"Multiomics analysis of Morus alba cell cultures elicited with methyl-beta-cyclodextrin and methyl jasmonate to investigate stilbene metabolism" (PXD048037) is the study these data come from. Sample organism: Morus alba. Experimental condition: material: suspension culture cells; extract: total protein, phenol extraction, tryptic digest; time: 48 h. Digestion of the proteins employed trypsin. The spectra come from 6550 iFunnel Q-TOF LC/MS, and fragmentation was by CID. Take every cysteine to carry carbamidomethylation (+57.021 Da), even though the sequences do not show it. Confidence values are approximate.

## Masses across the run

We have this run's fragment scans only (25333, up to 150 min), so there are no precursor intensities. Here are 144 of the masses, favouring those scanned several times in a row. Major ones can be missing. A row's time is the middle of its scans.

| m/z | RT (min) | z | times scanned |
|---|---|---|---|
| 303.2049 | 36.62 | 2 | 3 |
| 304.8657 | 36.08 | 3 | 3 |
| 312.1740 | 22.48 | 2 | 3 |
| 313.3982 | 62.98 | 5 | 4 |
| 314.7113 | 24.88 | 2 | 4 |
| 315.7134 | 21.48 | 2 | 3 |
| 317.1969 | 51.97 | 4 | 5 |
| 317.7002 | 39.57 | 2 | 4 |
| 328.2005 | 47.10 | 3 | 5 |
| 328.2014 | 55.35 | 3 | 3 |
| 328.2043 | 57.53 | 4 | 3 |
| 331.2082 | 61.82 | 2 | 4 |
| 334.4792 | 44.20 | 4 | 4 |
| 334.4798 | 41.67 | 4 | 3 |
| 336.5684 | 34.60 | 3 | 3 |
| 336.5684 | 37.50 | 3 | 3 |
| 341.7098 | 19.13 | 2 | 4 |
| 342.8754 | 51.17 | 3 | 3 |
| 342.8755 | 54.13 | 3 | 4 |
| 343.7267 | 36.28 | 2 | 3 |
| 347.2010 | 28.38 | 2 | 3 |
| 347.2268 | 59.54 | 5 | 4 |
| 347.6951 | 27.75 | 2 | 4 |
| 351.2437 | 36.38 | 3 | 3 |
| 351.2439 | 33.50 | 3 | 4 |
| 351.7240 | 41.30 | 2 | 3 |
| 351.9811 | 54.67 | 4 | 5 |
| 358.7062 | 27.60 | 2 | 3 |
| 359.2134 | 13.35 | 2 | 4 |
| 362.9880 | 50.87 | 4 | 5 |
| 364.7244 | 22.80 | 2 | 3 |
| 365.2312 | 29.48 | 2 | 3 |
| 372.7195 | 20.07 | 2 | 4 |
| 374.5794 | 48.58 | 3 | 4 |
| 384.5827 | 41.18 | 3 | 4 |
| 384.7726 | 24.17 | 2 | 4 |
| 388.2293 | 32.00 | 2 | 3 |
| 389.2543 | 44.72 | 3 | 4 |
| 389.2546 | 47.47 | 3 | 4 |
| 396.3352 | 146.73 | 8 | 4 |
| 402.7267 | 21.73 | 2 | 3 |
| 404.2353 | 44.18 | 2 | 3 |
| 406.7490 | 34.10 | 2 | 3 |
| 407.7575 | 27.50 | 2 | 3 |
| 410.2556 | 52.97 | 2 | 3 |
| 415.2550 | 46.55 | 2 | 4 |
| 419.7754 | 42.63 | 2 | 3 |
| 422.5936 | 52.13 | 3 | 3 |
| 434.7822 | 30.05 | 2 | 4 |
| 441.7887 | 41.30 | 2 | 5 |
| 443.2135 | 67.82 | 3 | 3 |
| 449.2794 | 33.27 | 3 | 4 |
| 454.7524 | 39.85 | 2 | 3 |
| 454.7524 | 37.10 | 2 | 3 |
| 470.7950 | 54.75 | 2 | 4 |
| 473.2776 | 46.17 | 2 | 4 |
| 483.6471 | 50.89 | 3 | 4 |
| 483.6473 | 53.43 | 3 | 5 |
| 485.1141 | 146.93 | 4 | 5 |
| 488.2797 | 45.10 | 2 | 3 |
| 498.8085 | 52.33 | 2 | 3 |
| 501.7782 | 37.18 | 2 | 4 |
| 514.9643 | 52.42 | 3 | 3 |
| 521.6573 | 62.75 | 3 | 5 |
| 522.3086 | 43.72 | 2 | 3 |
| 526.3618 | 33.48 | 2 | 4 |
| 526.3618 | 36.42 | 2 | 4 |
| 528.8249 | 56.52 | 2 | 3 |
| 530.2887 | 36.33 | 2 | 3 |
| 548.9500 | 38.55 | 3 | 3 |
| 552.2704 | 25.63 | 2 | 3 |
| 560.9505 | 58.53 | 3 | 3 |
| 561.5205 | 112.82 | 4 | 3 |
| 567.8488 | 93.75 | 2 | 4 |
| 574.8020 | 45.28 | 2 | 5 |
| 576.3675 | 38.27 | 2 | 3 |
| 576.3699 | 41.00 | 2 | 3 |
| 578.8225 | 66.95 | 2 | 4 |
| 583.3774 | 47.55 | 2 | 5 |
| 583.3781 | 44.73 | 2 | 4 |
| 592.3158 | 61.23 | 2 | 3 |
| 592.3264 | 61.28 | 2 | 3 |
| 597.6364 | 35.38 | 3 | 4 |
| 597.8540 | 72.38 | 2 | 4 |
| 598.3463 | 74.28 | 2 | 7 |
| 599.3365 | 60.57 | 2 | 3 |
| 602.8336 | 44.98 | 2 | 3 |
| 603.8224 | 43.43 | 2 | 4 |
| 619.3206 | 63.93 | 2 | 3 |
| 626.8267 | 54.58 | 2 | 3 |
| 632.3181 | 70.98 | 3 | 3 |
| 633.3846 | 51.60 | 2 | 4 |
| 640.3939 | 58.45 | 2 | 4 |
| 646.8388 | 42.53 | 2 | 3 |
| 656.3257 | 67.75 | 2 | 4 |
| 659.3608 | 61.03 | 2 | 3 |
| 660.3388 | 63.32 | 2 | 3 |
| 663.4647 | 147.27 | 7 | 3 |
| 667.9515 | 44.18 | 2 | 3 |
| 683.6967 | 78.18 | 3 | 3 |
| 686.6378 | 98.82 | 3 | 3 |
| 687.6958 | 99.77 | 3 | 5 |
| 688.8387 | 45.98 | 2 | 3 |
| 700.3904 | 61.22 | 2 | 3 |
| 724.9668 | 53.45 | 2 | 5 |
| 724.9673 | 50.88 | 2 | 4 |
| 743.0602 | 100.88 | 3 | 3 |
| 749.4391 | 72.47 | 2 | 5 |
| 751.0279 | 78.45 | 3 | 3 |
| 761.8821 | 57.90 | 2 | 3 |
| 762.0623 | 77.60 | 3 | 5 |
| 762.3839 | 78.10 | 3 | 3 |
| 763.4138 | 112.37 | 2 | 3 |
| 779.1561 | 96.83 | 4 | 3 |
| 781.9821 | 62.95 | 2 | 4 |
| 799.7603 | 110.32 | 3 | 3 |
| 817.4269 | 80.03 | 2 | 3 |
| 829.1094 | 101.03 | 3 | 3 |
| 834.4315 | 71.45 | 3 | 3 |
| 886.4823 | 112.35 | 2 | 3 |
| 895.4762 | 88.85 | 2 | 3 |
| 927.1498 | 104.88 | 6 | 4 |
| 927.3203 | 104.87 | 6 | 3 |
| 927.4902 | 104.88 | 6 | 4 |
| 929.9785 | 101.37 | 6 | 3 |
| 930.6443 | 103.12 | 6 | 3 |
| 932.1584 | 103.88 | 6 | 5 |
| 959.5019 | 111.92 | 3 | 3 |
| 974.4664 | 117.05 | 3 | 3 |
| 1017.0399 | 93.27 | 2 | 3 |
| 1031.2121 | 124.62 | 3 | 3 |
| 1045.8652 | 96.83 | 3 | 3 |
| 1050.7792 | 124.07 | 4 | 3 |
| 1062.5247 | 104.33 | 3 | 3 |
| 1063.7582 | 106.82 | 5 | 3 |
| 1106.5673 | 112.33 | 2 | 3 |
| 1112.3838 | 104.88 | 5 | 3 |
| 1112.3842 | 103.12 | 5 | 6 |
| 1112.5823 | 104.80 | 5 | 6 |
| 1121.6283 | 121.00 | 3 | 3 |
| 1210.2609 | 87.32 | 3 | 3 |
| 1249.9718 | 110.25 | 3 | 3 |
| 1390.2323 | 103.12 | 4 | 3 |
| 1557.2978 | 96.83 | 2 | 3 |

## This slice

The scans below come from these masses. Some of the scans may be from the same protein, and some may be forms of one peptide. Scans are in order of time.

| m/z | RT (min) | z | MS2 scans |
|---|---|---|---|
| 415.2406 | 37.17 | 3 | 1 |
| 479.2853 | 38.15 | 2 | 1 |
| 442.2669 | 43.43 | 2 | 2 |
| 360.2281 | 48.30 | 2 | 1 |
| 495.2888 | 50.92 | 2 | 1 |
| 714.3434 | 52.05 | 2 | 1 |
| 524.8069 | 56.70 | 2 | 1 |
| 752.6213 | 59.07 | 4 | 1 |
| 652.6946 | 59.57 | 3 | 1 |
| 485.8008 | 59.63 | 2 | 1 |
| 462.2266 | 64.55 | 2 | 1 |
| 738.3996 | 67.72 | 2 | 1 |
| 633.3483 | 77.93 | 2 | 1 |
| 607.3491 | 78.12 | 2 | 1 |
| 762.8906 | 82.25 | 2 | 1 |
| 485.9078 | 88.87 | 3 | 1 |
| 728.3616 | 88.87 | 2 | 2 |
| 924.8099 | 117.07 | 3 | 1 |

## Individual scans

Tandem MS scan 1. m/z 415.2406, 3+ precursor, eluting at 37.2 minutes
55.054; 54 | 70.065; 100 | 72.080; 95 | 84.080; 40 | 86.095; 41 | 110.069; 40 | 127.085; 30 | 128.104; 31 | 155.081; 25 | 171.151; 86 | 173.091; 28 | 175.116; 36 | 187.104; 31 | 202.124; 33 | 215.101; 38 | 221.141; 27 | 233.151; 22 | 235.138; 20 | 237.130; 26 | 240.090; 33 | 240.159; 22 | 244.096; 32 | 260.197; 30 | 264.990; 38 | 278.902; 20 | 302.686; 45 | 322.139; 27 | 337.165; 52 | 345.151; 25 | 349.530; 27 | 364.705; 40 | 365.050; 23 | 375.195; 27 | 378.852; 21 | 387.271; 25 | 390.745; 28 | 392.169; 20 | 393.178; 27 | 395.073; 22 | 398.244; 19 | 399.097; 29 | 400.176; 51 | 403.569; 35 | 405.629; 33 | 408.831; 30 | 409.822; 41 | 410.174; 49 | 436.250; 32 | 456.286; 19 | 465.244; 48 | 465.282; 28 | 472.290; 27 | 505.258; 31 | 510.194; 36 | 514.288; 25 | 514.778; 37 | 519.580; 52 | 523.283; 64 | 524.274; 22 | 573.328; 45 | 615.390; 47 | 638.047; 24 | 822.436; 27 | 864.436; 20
Proposed sequence: VVHELKDYLK
ID confidence: 90%
Competing matches: n/a
Source protein: Pyruvate kinase (L484_023313, W9RWF7, Morus notabilis)
Fragment ions:
- 72.080: Imm-V
- 171.151: a2
- 523.283: y8^2
- 465.244: b4
- 86.095: Imm-L/I
- 110.069: Imm-H
- 84.080: Imm-K-NH3
- 514.778: y8-NH3^2
- 260.197: y2
- 514.288: y8-H2O^2

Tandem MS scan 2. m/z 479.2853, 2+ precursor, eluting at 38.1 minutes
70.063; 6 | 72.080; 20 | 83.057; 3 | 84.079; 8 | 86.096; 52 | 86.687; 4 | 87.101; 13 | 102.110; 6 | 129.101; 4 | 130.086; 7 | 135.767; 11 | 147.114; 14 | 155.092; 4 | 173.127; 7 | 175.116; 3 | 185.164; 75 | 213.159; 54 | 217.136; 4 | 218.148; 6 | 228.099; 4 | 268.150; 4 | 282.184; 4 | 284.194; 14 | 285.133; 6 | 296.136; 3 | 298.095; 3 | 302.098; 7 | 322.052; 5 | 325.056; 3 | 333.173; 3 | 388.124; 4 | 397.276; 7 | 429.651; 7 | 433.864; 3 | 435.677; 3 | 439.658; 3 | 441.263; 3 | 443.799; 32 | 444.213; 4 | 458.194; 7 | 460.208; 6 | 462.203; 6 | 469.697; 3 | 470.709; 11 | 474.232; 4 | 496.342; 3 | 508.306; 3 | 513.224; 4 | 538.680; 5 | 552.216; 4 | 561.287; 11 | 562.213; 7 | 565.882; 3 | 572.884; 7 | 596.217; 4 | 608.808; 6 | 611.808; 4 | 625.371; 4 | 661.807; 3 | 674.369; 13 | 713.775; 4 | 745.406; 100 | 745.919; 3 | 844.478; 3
Proposed sequence: LVALVEGEK
ID confidence: 99%
Competing matches: n/a
Source protein: SH3 domain-containing protein (L484_015634, W9QY31, Morus notabilis)
Fragment ions:
- 745.406: y7
- 185.164: a2
- 213.159: b2
- 86.096: Imm-L/I
- 72.080: Imm-V
- 147.114: y1
- 284.194: b3
- 674.369: y6
- 561.287: y5
- 84.079: Imm-K-NH3
- 397.276: b4
- 130.086: y1-NH3
- 444.213: y4-H2O
- 129.101: y1-H2O
- 333.173: y3
- 496.342: b5
- 844.478: y8

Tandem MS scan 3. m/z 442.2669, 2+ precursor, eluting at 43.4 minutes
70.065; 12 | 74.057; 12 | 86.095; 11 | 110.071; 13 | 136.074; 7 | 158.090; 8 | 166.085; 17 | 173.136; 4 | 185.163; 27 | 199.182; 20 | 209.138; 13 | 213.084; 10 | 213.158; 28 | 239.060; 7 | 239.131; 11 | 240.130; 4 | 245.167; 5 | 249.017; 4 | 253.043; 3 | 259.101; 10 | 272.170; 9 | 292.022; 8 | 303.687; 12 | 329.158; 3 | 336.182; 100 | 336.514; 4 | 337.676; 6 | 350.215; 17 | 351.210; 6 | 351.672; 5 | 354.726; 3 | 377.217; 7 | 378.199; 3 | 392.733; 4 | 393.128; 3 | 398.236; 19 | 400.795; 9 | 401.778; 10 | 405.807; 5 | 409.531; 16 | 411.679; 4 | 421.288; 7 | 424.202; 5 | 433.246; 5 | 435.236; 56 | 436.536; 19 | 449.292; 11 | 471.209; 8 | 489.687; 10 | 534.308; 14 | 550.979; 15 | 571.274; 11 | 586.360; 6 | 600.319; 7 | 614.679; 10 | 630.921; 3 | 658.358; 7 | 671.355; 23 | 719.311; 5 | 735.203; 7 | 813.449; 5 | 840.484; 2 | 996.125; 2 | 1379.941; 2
Proposed sequence: VIHVPYR
ID confidence: 80%
Competing matches: n/a
Source protein: 40S ribosomal protein S7 (L484_019950, W9R7J6, Morus notabilis), if the peptide is right
Fragment ions:
- 336.182: y5^2
- 435.236: y3
- 213.158: b2
- 185.163: a2
- 671.355: y5
- 350.215: b3
- 534.308: y4
- 110.071: Imm-H
- 70.065: Imm-P
- 86.095: Imm-L/I
- 449.292: b4
- 158.090: y1-NH3
- 136.074: Imm-Y
- 421.288: a4
- 392.733: y6^2

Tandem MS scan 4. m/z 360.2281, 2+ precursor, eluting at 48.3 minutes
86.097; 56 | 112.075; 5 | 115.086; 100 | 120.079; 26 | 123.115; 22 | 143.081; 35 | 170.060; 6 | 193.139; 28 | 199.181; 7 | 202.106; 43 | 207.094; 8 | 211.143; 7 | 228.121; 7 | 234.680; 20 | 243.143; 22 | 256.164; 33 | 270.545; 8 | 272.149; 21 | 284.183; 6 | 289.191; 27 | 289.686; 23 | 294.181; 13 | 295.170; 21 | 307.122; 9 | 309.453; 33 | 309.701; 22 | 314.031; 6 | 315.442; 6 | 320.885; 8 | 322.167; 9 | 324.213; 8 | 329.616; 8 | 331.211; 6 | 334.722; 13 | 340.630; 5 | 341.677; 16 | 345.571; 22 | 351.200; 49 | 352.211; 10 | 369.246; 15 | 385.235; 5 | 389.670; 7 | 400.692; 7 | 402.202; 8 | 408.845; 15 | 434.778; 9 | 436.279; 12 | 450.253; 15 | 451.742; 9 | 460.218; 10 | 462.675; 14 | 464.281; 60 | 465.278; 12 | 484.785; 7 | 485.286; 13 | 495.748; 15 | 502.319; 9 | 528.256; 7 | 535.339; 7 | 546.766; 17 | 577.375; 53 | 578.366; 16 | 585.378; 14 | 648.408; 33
Proposed sequence: AALLGFK
ID confidence: 95%
Competing matches: n/a
Source protein: Putative LRR receptor-like serine/threonine-protein kinase (L484_023079, W9RUF7, Morus notabilis)
Fragment ions:
- 115.086: a2
- 464.281: y4
- 86.097: Imm-L/I
- 577.375: y5
- 351.200: y3
- 143.081: b2
- 648.408: y6
- 256.164: b3
- 289.191: y5^2
- 120.079: Imm-F
- 369.246: b4
- 294.181: y2

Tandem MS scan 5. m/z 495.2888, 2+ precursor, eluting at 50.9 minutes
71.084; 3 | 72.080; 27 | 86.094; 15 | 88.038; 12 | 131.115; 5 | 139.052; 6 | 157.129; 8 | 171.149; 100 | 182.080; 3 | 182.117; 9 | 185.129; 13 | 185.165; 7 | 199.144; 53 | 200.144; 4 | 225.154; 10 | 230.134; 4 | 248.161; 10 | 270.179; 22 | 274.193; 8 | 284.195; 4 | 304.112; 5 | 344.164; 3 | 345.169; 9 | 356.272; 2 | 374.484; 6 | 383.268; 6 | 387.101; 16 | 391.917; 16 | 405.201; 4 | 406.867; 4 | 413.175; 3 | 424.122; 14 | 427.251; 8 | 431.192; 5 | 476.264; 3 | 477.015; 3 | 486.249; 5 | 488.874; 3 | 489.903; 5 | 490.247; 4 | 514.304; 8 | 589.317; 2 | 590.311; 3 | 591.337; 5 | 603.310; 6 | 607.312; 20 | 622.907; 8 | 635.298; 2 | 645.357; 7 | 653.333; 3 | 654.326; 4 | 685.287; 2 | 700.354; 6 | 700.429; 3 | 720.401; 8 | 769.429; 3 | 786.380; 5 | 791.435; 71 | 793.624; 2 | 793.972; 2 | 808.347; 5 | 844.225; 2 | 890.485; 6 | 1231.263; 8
Proposed sequence: VVAIMLDTK
ID confidence: 99%
Competing matches: n/a
Source protein: Pyruvate kinase (L484_023313, W9RWF7, Morus notabilis)
Fragment ions:
- 171.149: a2
- 791.435: y7
- 199.144: b2
- 72.080: Imm-V
- 270.179: b3
- 607.312: y5
- 86.094: Imm-L/I
- 185.129: int. AI
- 88.038: Imm-D
- 248.161: y2
- 720.401: y6
- 514.304: b5
- 890.485: y8
- 383.268: b4
- 284.195: int. VAI
- 476.264: y4

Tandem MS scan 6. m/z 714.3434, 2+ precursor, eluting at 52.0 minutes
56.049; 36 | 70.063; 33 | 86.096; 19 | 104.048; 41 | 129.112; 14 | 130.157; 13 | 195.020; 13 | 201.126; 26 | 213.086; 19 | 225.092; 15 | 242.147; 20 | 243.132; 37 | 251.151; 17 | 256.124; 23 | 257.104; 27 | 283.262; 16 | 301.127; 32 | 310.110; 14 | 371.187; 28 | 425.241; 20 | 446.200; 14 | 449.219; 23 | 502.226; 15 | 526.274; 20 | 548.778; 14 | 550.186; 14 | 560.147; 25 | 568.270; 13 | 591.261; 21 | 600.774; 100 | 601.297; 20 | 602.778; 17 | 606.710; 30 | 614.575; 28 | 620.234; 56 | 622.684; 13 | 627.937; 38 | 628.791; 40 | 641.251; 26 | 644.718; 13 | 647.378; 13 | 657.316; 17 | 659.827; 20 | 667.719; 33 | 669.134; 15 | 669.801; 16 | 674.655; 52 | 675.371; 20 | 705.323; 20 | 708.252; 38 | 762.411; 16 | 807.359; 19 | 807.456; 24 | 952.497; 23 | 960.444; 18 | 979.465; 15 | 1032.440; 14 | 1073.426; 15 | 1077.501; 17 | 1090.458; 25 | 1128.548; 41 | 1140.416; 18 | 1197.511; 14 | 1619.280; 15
Proposed sequence: [Gln->pyro-Glu]-QILSLHSGCNMGK
ID confidence: 90%
Competing matches: n/a
Source protein: phosphoenolpyruvate carboxykinase (ATP) (L484_025529, W9RZL3, Morus notabilis)
Fragment ions:
- 1090.458: y10
- 449.219: y4
- 705.323: precursor-H2O^2
- 425.241: b4
- 675.371: b6
- 86.096: Imm-L/I
- 762.411: b7
- 979.465: b9
- 502.226: y9^2

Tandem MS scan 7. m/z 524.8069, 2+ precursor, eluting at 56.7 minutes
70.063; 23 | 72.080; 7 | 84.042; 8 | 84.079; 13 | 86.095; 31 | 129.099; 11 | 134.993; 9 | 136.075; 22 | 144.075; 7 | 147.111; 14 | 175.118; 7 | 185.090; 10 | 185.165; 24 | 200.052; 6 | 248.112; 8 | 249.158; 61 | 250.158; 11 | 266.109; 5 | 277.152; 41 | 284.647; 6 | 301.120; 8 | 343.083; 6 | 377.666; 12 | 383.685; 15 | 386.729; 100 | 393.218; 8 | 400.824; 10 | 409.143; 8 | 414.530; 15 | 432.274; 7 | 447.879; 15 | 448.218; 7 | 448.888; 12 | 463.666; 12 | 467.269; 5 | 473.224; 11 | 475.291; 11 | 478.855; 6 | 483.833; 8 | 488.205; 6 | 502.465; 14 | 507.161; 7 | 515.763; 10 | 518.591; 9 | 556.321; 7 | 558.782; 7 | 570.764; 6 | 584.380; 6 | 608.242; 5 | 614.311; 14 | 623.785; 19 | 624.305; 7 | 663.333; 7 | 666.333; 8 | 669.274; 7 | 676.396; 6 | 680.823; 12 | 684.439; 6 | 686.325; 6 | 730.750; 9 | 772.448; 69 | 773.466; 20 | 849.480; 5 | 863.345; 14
Proposed sequence: unidentified

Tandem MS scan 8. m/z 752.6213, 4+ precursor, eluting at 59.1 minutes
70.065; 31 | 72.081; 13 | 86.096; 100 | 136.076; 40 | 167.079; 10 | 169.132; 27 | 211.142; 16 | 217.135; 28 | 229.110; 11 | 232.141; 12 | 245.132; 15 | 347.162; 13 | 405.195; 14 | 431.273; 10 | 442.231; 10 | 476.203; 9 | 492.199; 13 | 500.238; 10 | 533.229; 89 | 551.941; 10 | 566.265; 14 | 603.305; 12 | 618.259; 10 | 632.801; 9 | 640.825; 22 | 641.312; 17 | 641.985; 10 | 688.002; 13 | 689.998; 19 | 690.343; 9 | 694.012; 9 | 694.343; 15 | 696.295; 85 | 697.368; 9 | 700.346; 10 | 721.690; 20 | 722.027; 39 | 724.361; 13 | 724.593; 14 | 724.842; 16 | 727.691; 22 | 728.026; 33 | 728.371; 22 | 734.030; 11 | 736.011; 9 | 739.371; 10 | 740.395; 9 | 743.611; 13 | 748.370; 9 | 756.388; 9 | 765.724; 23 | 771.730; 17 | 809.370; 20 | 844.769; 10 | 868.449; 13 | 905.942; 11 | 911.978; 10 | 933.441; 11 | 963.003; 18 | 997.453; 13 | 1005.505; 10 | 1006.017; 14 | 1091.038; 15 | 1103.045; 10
Proposed sequence: IPSSGYVVYGVAHQHTGGISSTLYGEDGR
ID confidence: 90%
Competing matches: n/a
Source protein: a variant or close relative of Stress up-regulated Nod 19 protein (L484_011611, W9RZ49, Morus notabilis)
Fragment ions:
- 86.096: Imm-L/I
- 533.229: y5
- 696.295: y6
- 136.076: Imm-Y
- 70.065: Imm-P
- 809.370: y7
- 211.142: b2
- 1091.038: b22-H2O^2
- 405.195: y7^2
- 1006.017: b20^2
- 997.453: y9
- 72.081: Imm-V
- 347.162: y3
- 232.141: y2
- 905.942: b18^2
- 641.985: b19^3
- 442.231: b5
- 844.769: b25^3
- 1005.505: b10-H2O
- 748.370: precursor-NH3^4
- 476.203: y4

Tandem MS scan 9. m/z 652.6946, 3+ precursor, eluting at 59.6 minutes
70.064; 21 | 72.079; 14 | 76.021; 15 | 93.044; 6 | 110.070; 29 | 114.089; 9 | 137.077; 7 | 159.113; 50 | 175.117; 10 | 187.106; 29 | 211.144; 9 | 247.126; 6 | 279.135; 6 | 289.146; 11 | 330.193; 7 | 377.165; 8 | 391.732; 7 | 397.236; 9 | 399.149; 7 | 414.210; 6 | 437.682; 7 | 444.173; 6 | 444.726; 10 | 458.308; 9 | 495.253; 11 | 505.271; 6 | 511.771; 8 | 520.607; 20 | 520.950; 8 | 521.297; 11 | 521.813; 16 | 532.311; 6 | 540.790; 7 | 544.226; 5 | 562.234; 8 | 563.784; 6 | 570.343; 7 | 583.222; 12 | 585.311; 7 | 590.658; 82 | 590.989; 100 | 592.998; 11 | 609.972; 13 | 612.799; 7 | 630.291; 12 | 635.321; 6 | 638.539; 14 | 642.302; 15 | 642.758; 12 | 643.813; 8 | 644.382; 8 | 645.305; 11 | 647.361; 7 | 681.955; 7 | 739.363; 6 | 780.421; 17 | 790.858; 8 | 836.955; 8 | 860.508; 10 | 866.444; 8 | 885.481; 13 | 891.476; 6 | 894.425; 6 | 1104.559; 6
Proposed sequence: SVPLHEVYLHHWALVR
ID confidence: 90%
Competing matches: n/a
Source protein: Stress up-regulated Nod 19 protein (L484_011611, W9RZ49, Morus notabilis)
Fragment ions:
- 590.989: y14^3 13C
- 590.658: y14^3
- 159.113: a2
- 187.106: b2
- 110.070: Imm-H
- 70.064: Imm-P
- 780.421: y12^2
- 72.079: Imm-V
- 885.481: y14^2
- 175.117: y1
- 458.308: y4
- 836.955: y13^2
- 644.382: y5
- 647.361: y10^2
- 891.476: b15^2
- 414.210: int. YLH

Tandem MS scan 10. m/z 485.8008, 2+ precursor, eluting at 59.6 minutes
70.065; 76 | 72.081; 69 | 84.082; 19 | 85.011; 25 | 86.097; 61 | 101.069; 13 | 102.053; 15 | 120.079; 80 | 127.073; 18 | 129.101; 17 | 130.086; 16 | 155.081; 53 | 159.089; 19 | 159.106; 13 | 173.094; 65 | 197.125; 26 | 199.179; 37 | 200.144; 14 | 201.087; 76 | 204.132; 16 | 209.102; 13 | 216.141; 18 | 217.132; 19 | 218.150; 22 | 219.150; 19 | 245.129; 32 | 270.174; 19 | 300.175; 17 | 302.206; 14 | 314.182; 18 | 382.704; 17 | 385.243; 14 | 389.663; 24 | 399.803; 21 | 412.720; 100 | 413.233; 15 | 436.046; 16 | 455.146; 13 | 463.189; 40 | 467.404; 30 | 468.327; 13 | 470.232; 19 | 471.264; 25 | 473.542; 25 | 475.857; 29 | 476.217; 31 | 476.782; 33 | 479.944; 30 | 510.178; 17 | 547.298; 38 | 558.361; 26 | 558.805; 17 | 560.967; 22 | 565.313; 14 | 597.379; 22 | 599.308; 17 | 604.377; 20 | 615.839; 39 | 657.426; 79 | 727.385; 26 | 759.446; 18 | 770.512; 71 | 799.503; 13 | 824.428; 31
Proposed sequence: AELVNLLAK
ID confidence: 95%
Competing matches: n/a
Source protein: ATP-dependent Clp protease proteolytic subunit (L484_024051, W9RPN0, Morus notabilis)
Fragment ions:
- 657.426: y6
- 201.087: b2
- 770.512: y7
- 72.081: Imm-V
- 173.094: a2
- 86.097: Imm-L/I
- 558.361: y5
- 218.150: y2
- 84.082: Imm-K-NH3
- 129.101: y1-H2O
- 130.086: y1-NH3
- 413.233: b4
- 385.243: a4

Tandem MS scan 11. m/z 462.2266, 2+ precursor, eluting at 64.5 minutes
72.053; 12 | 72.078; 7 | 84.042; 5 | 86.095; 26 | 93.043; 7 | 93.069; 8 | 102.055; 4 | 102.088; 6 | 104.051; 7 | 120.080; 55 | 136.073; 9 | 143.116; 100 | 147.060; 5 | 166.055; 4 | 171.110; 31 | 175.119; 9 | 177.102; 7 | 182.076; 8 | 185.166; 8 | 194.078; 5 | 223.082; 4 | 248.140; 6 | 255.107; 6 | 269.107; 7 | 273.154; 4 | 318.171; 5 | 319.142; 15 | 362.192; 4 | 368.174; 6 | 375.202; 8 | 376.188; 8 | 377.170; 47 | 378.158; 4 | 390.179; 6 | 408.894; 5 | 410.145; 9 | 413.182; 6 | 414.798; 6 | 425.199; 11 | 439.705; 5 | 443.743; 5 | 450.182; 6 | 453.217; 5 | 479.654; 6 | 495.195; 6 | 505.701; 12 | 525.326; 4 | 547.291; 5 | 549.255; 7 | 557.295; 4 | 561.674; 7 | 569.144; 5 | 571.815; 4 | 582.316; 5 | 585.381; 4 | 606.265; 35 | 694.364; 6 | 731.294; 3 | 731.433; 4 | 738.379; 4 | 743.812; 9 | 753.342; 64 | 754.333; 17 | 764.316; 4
Proposed sequence: GLFGVMHY
ID confidence: 95%
Competing matches: n/a
Source protein: phosphoenolpyruvate carboxykinase (ATP) (L484_025529, W9RZL3, Morus notabilis)
Fragment ions:
- 143.116: a2
- 753.342: y6
- 120.080: Imm-F
- 377.170: y6^2
- 606.265: y5
- 171.110: b2
- 86.095: Imm-L/I
- 319.142: y2
- 425.199: int. GVMH
- 136.073: Imm-Y
- 375.202: b4
- 269.107: int. MH
- 104.051: Imm-M
- 549.255: y4
- 72.078: Imm-V
- 368.174: int. VMH
- 450.182: y3
- 453.217: precursor-H2O^2

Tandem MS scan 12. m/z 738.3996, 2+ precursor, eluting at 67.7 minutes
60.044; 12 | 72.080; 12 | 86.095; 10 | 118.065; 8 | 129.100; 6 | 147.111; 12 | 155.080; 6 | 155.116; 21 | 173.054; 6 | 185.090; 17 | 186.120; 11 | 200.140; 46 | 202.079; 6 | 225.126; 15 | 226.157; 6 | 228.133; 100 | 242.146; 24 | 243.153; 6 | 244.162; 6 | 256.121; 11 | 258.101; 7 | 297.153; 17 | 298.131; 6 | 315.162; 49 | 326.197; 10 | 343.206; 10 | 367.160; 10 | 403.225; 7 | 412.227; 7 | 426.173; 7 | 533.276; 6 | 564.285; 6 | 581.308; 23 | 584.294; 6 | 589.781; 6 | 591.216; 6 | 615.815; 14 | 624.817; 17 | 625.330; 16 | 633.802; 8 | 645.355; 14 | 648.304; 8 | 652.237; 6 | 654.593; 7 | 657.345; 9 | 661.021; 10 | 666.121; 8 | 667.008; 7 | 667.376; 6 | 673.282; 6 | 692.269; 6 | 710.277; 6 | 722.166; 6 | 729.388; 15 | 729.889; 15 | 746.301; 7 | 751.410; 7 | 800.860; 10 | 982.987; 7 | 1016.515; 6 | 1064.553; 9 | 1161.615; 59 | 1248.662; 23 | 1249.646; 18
Proposed sequence: unknown

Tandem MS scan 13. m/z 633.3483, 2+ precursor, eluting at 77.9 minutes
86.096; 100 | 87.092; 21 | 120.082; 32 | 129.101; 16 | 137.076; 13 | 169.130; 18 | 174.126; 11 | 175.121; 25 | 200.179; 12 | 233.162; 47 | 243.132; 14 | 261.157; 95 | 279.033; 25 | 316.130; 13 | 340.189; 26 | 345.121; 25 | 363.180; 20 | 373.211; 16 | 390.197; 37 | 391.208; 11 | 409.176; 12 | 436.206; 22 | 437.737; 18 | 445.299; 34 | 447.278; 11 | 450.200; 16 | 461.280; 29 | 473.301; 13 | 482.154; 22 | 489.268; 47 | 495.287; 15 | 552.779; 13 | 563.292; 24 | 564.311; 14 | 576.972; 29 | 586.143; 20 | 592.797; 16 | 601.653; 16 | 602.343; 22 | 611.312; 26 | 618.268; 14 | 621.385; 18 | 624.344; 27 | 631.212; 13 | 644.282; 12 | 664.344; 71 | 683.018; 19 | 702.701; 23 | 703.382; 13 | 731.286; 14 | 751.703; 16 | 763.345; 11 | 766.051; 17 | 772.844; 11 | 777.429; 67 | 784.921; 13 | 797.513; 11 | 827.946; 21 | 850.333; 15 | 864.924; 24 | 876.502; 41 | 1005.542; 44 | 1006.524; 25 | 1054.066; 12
Proposed sequence: FLEVLTISGMR
ID confidence: 99%
Competing matches: n/a
Source protein: Putative LRR receptor-like serine/threonine-protein kinase (L484_023079, W9RUF7, Morus notabilis)
Fragment ions:
- 86.096: Imm-L/I
- 261.157: b2
- 664.344: y6
- 777.429: y7
- 489.268: b4
- 233.162: a2
- 1005.542: y9
- 876.502: y8
- 390.197: b3
- 120.082: Imm-F
- 624.344: precursor-H2O^2
- 175.121: y1
- 563.292: y5
- 363.180: y3
- 243.132: int. LE

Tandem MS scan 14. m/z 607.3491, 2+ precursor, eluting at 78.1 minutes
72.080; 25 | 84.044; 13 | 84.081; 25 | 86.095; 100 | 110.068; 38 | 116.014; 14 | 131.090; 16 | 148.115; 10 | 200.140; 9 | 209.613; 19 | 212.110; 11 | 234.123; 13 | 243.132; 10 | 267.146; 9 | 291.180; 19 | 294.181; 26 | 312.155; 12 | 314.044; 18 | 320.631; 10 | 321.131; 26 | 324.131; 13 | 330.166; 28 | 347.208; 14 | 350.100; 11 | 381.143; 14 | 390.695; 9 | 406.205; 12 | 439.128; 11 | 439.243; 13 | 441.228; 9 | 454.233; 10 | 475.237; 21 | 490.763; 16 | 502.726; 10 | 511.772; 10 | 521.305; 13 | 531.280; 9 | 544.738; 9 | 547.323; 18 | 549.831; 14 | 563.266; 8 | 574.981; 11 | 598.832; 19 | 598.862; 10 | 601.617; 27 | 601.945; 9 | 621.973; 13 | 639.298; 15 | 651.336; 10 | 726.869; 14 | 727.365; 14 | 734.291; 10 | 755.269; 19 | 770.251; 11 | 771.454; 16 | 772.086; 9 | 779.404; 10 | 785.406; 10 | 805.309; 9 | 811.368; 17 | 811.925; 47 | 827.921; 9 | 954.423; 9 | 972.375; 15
Proposed sequence: DTLLHLGGLFK
ID confidence: 98%
Competing matches: n/a
Source protein: phosphoenolpyruvate carboxykinase (ATP) (L484_025529, W9RZL3, Morus notabilis)
Fragment ions:
- 86.095: Imm-L/I
- 330.166: b3
- 294.181: y2
- 84.081: Imm-K-NH3
- 598.832: precursor-NH3^2
- 771.454: y7
- 549.831: y10^2
- 521.305: y5
- 312.155: b3-H2O

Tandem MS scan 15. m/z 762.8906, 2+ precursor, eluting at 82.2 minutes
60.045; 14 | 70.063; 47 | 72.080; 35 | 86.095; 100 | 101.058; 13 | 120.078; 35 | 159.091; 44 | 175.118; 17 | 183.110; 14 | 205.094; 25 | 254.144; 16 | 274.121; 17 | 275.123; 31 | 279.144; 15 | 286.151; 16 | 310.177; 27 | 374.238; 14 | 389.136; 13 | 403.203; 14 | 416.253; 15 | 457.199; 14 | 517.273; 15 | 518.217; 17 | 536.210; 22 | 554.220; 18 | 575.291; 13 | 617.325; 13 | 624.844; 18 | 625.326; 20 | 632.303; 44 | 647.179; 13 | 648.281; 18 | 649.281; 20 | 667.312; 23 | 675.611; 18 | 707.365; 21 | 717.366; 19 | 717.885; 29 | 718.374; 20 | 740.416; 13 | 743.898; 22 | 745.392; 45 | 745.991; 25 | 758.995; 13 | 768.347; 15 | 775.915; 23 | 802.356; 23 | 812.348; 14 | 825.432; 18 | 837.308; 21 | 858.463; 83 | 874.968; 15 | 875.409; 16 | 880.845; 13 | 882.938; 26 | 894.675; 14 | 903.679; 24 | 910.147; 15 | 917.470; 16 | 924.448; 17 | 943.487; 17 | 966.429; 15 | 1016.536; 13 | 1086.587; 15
Proposed sequence: FGSFDILLDNEVR
ID confidence: 99%
Competing matches: n/a
Source protein: Monothiol glutaredoxin-S17 (L484_014530, W9S710, Morus notabilis)
Fragment ions:
- 86.095: Imm-L/I
- 858.463: y7
- 745.392: y6
- 632.303: y5
- 120.078: Imm-F
- 72.080: Imm-V
- 205.094: b2
- 667.312: b6
- 536.210: b5-H2O
- 554.220: b5
- 274.121: b3-H2O
- 175.118: y1
- 517.273: y4
- 1086.587: y9
- 60.045: Imm-S
- 617.325: y10^2

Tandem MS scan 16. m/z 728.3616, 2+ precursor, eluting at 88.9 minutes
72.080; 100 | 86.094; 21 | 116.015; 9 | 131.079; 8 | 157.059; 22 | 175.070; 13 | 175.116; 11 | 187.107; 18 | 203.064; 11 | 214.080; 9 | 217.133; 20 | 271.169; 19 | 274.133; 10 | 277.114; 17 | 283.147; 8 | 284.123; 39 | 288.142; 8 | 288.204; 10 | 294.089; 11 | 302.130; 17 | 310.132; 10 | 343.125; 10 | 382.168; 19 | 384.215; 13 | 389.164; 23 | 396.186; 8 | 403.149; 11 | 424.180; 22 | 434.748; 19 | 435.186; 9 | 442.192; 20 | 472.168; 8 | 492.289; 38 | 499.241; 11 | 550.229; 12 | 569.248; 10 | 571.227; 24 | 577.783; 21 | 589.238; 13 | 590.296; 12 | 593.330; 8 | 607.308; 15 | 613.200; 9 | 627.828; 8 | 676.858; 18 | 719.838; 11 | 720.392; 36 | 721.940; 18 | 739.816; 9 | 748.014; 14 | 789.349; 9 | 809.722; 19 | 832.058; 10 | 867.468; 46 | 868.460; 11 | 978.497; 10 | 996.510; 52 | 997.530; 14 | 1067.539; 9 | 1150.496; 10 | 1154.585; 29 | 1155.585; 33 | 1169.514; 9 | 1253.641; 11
Proposed sequence: DSVSAEFLDGFLR
ID confidence: 99%
Competing matches: n/a
Source protein: SHSP domain-containing protein (L484_020098, W9RLQ2, Morus notabilis)
Fragment ions:
- 72.080: Imm-V
- 996.510: y8
- 867.468: y7
- 284.123: b3-H2O
- 492.289: y4
- 720.392: y6
- 1155.585: y10 13C
- 1154.585: y10
- 571.227: b6-H2O
- 389.164: b4
- 86.094: Imm-L/I
- 577.783: y10^2
- 442.192: b5-H2O
- 271.169: y2-NH3
- 187.107: int. SV
- 277.114: int. EF
- 302.130: b3
- 607.308: y5
- 589.238: b6
- 175.070: a2
- 590.296: y5-NH3
- 203.064: b2
- 719.838: precursor-NH3^2
- 175.116: y1
- 1253.641: y11
- 274.133: a3
- 288.204: y2
- 1150.496: b11-H2O
- 978.497: y8-H2O
- 435.186: int. SAEF
- 1067.539: y9

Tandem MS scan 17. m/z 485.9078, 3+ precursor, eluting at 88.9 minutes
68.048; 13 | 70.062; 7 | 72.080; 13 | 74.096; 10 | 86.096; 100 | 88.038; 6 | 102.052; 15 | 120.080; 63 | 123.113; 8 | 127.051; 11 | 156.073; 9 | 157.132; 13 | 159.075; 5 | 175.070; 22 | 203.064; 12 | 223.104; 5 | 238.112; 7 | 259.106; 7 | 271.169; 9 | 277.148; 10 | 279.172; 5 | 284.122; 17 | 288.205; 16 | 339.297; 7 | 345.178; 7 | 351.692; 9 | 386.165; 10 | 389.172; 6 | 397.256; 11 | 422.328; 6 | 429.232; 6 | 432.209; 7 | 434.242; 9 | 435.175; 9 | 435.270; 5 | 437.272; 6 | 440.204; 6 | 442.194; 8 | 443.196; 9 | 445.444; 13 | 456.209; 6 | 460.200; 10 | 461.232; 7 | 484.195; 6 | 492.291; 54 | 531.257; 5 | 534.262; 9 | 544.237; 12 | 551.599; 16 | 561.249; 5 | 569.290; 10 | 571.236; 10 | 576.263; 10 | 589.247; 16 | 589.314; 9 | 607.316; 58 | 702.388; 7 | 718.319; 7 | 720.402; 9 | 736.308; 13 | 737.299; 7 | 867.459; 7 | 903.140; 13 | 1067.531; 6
The same neutral mass as scan 16, in a different charge state and at about the same time. Recurring here: scan 16's b4, b6, y2, y4, y5, y6, y7 and y9.
Proposed sequence: DSVSAEFLDGFLR
ID confidence: 99%
Competing matches: n/a
Source protein: SHSP domain-containing protein (L484_020098, W9RLQ2, Morus notabilis)
Fragment ions:
- 86.096: Imm-L/I
- 120.080: Imm-F
- 607.316: y5
- 492.291: y4
- 175.070: a2
- 284.122: b3-H2O
- 288.205: y2
- 589.247: b6
- 72.080: Imm-V
- 736.308: b7
- 203.064: b2
- 571.236: b6-H2O
- 460.200: b5
- 569.290: y10-NH3^2
- 589.314: y5-H2O
- 434.242: y7^2
- 720.402: y6
- 442.194: b5-H2O
- 345.178: int. SVSA
- 432.209: a5
- 702.388: y6-H2O
- 867.459: y7
- 1067.531: y9
- 389.172: b4
- 88.038: a1
- 159.075: int. SA
- 561.249: a6
- 435.270: y3

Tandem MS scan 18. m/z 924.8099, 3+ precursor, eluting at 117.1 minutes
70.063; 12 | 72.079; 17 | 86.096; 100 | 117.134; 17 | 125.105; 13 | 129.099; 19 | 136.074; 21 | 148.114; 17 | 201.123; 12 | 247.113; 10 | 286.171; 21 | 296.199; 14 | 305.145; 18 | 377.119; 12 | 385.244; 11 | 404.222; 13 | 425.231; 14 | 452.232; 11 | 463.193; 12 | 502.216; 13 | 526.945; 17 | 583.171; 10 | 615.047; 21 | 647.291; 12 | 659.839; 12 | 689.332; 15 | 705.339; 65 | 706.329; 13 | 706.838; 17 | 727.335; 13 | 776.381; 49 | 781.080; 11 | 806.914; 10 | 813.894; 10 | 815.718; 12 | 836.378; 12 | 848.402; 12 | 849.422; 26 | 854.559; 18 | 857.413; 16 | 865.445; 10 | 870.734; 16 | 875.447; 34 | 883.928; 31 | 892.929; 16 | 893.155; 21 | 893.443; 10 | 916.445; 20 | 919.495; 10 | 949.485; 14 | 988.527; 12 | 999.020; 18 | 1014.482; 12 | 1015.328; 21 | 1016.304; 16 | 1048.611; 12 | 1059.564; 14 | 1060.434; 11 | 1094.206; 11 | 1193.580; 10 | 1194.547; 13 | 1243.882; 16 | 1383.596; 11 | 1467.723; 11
Proposed sequence: LSLAQTMYHFISGYTALVAGTEDGVK
ID confidence: 90%
Competing matches: n/a
Source protein: phosphoenolpyruvate carboxykinase (ATP) (L484_025529, W9RZL3, Morus notabilis)
Fragment ions:
- 86.096: Imm-L/I
- 705.339: y7
- 776.381: y8
- 875.447: y9
- 883.928: b16-H2O^2
- 136.074: Imm-Y
- 286.171: y3-NH3
- 999.020: b18^2
- 72.079: Imm-V
- 892.929: b16^2
- 857.413: b15^2
- 1059.564: y11
- 296.199: b3-H2O
- 949.485: b17^2
- 201.123: b2
- 988.527: y10
- 848.402: b15-H2O^2
- 385.244: b4
- 1467.723: y15

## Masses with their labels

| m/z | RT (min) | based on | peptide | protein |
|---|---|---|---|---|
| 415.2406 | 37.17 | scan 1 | VVHELKDYLK | Pyruvate kinase (W9RWF7) |
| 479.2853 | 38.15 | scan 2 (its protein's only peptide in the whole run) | LVALVEGEK | SH3 domain-containing protein (W9QY31) (rests on one peptide) |
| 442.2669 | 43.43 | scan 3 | VIHVPYR (uncertain) | 40S ribosomal protein S7 (W9R7J6), if the peptide is right |
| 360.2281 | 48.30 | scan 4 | AALLGFK | Putative LRR receptor-like serine/threonine-protein kinase (W9RUF7) |
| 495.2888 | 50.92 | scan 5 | VVAIMLDTK | Pyruvate kinase (W9RWF7) |
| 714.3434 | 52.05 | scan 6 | [Gln->pyro-Glu]-QILSLHSGCNMGK | phosphoenolpyruvate carboxykinase (ATP) (W9RZL3) |
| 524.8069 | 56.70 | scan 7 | unknown | - |
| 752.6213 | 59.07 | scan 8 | IPSSGYVVYGVAHQHTGGISSTLYGEDGR | a variant or close relative of Stress up-regulated Nod 19 protein (W9RZ49) |
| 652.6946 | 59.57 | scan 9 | SVPLHEVYLHHWALVR | Stress up-regulated Nod 19 protein (W9RZ49) |
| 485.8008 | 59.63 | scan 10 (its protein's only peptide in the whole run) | AELVNLLAK | ATP-dependent Clp protease proteolytic subunit (W9RPN0) (rests on one peptide) |
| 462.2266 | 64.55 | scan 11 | GLFGVMHY | phosphoenolpyruvate carboxykinase (ATP) (W9RZL3) |
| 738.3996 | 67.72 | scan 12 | unknown | - |
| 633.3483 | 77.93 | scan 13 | FLEVLTISGMR | Putative LRR receptor-like serine/threonine-protein kinase (W9RUF7) |
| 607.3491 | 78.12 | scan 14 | DTLLHLGGLFK | phosphoenolpyruvate carboxykinase (ATP) (W9RZL3) |
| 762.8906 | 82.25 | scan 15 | FGSFDILLDNEVR | Monothiol glutaredoxin-S17 (W9S710) |
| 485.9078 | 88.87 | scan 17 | DSVSAEFLDGFLR | SHSP domain-containing protein (W9RLQ2) |
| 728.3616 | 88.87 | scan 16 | DSVSAEFLDGFLR | SHSP domain-containing protein (W9RLQ2) |
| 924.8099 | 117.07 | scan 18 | LSLAQTMYHFISGYTALVAGTEDGVK | phosphoenolpyruvate carboxykinase (ATP) (W9RZL3) |

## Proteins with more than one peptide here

- Scans 1 and 5: 2 peptides of Pyruvate kinase (L484_023313, W9RWF7, Morus notabilis). These scans cover residues 162-170 and 298-307 of its 608 residues.
- Scans 4 and 13: 2 peptides of Putative LRR receptor-like serine/threonine-protein kinase (L484_023079, W9RUF7, Morus notabilis). These scans cover residues 37-43 and 107-117 of its 592 residues.
- Scans 6, 11, 14 and 18: 4 peptides of phosphoenolpyruvate carboxykinase (ATP) (L484_025529, W9RZL3, Morus notabilis). These scans cover residues 331-338, 344-356, 491-516 and 629-639 of its 667 residues.
- Scans 8 and 9: 2 peptides of Stress up-regulated Nod 19 protein (L484_011611, W9RZ49, Morus notabilis) or of its close relatives.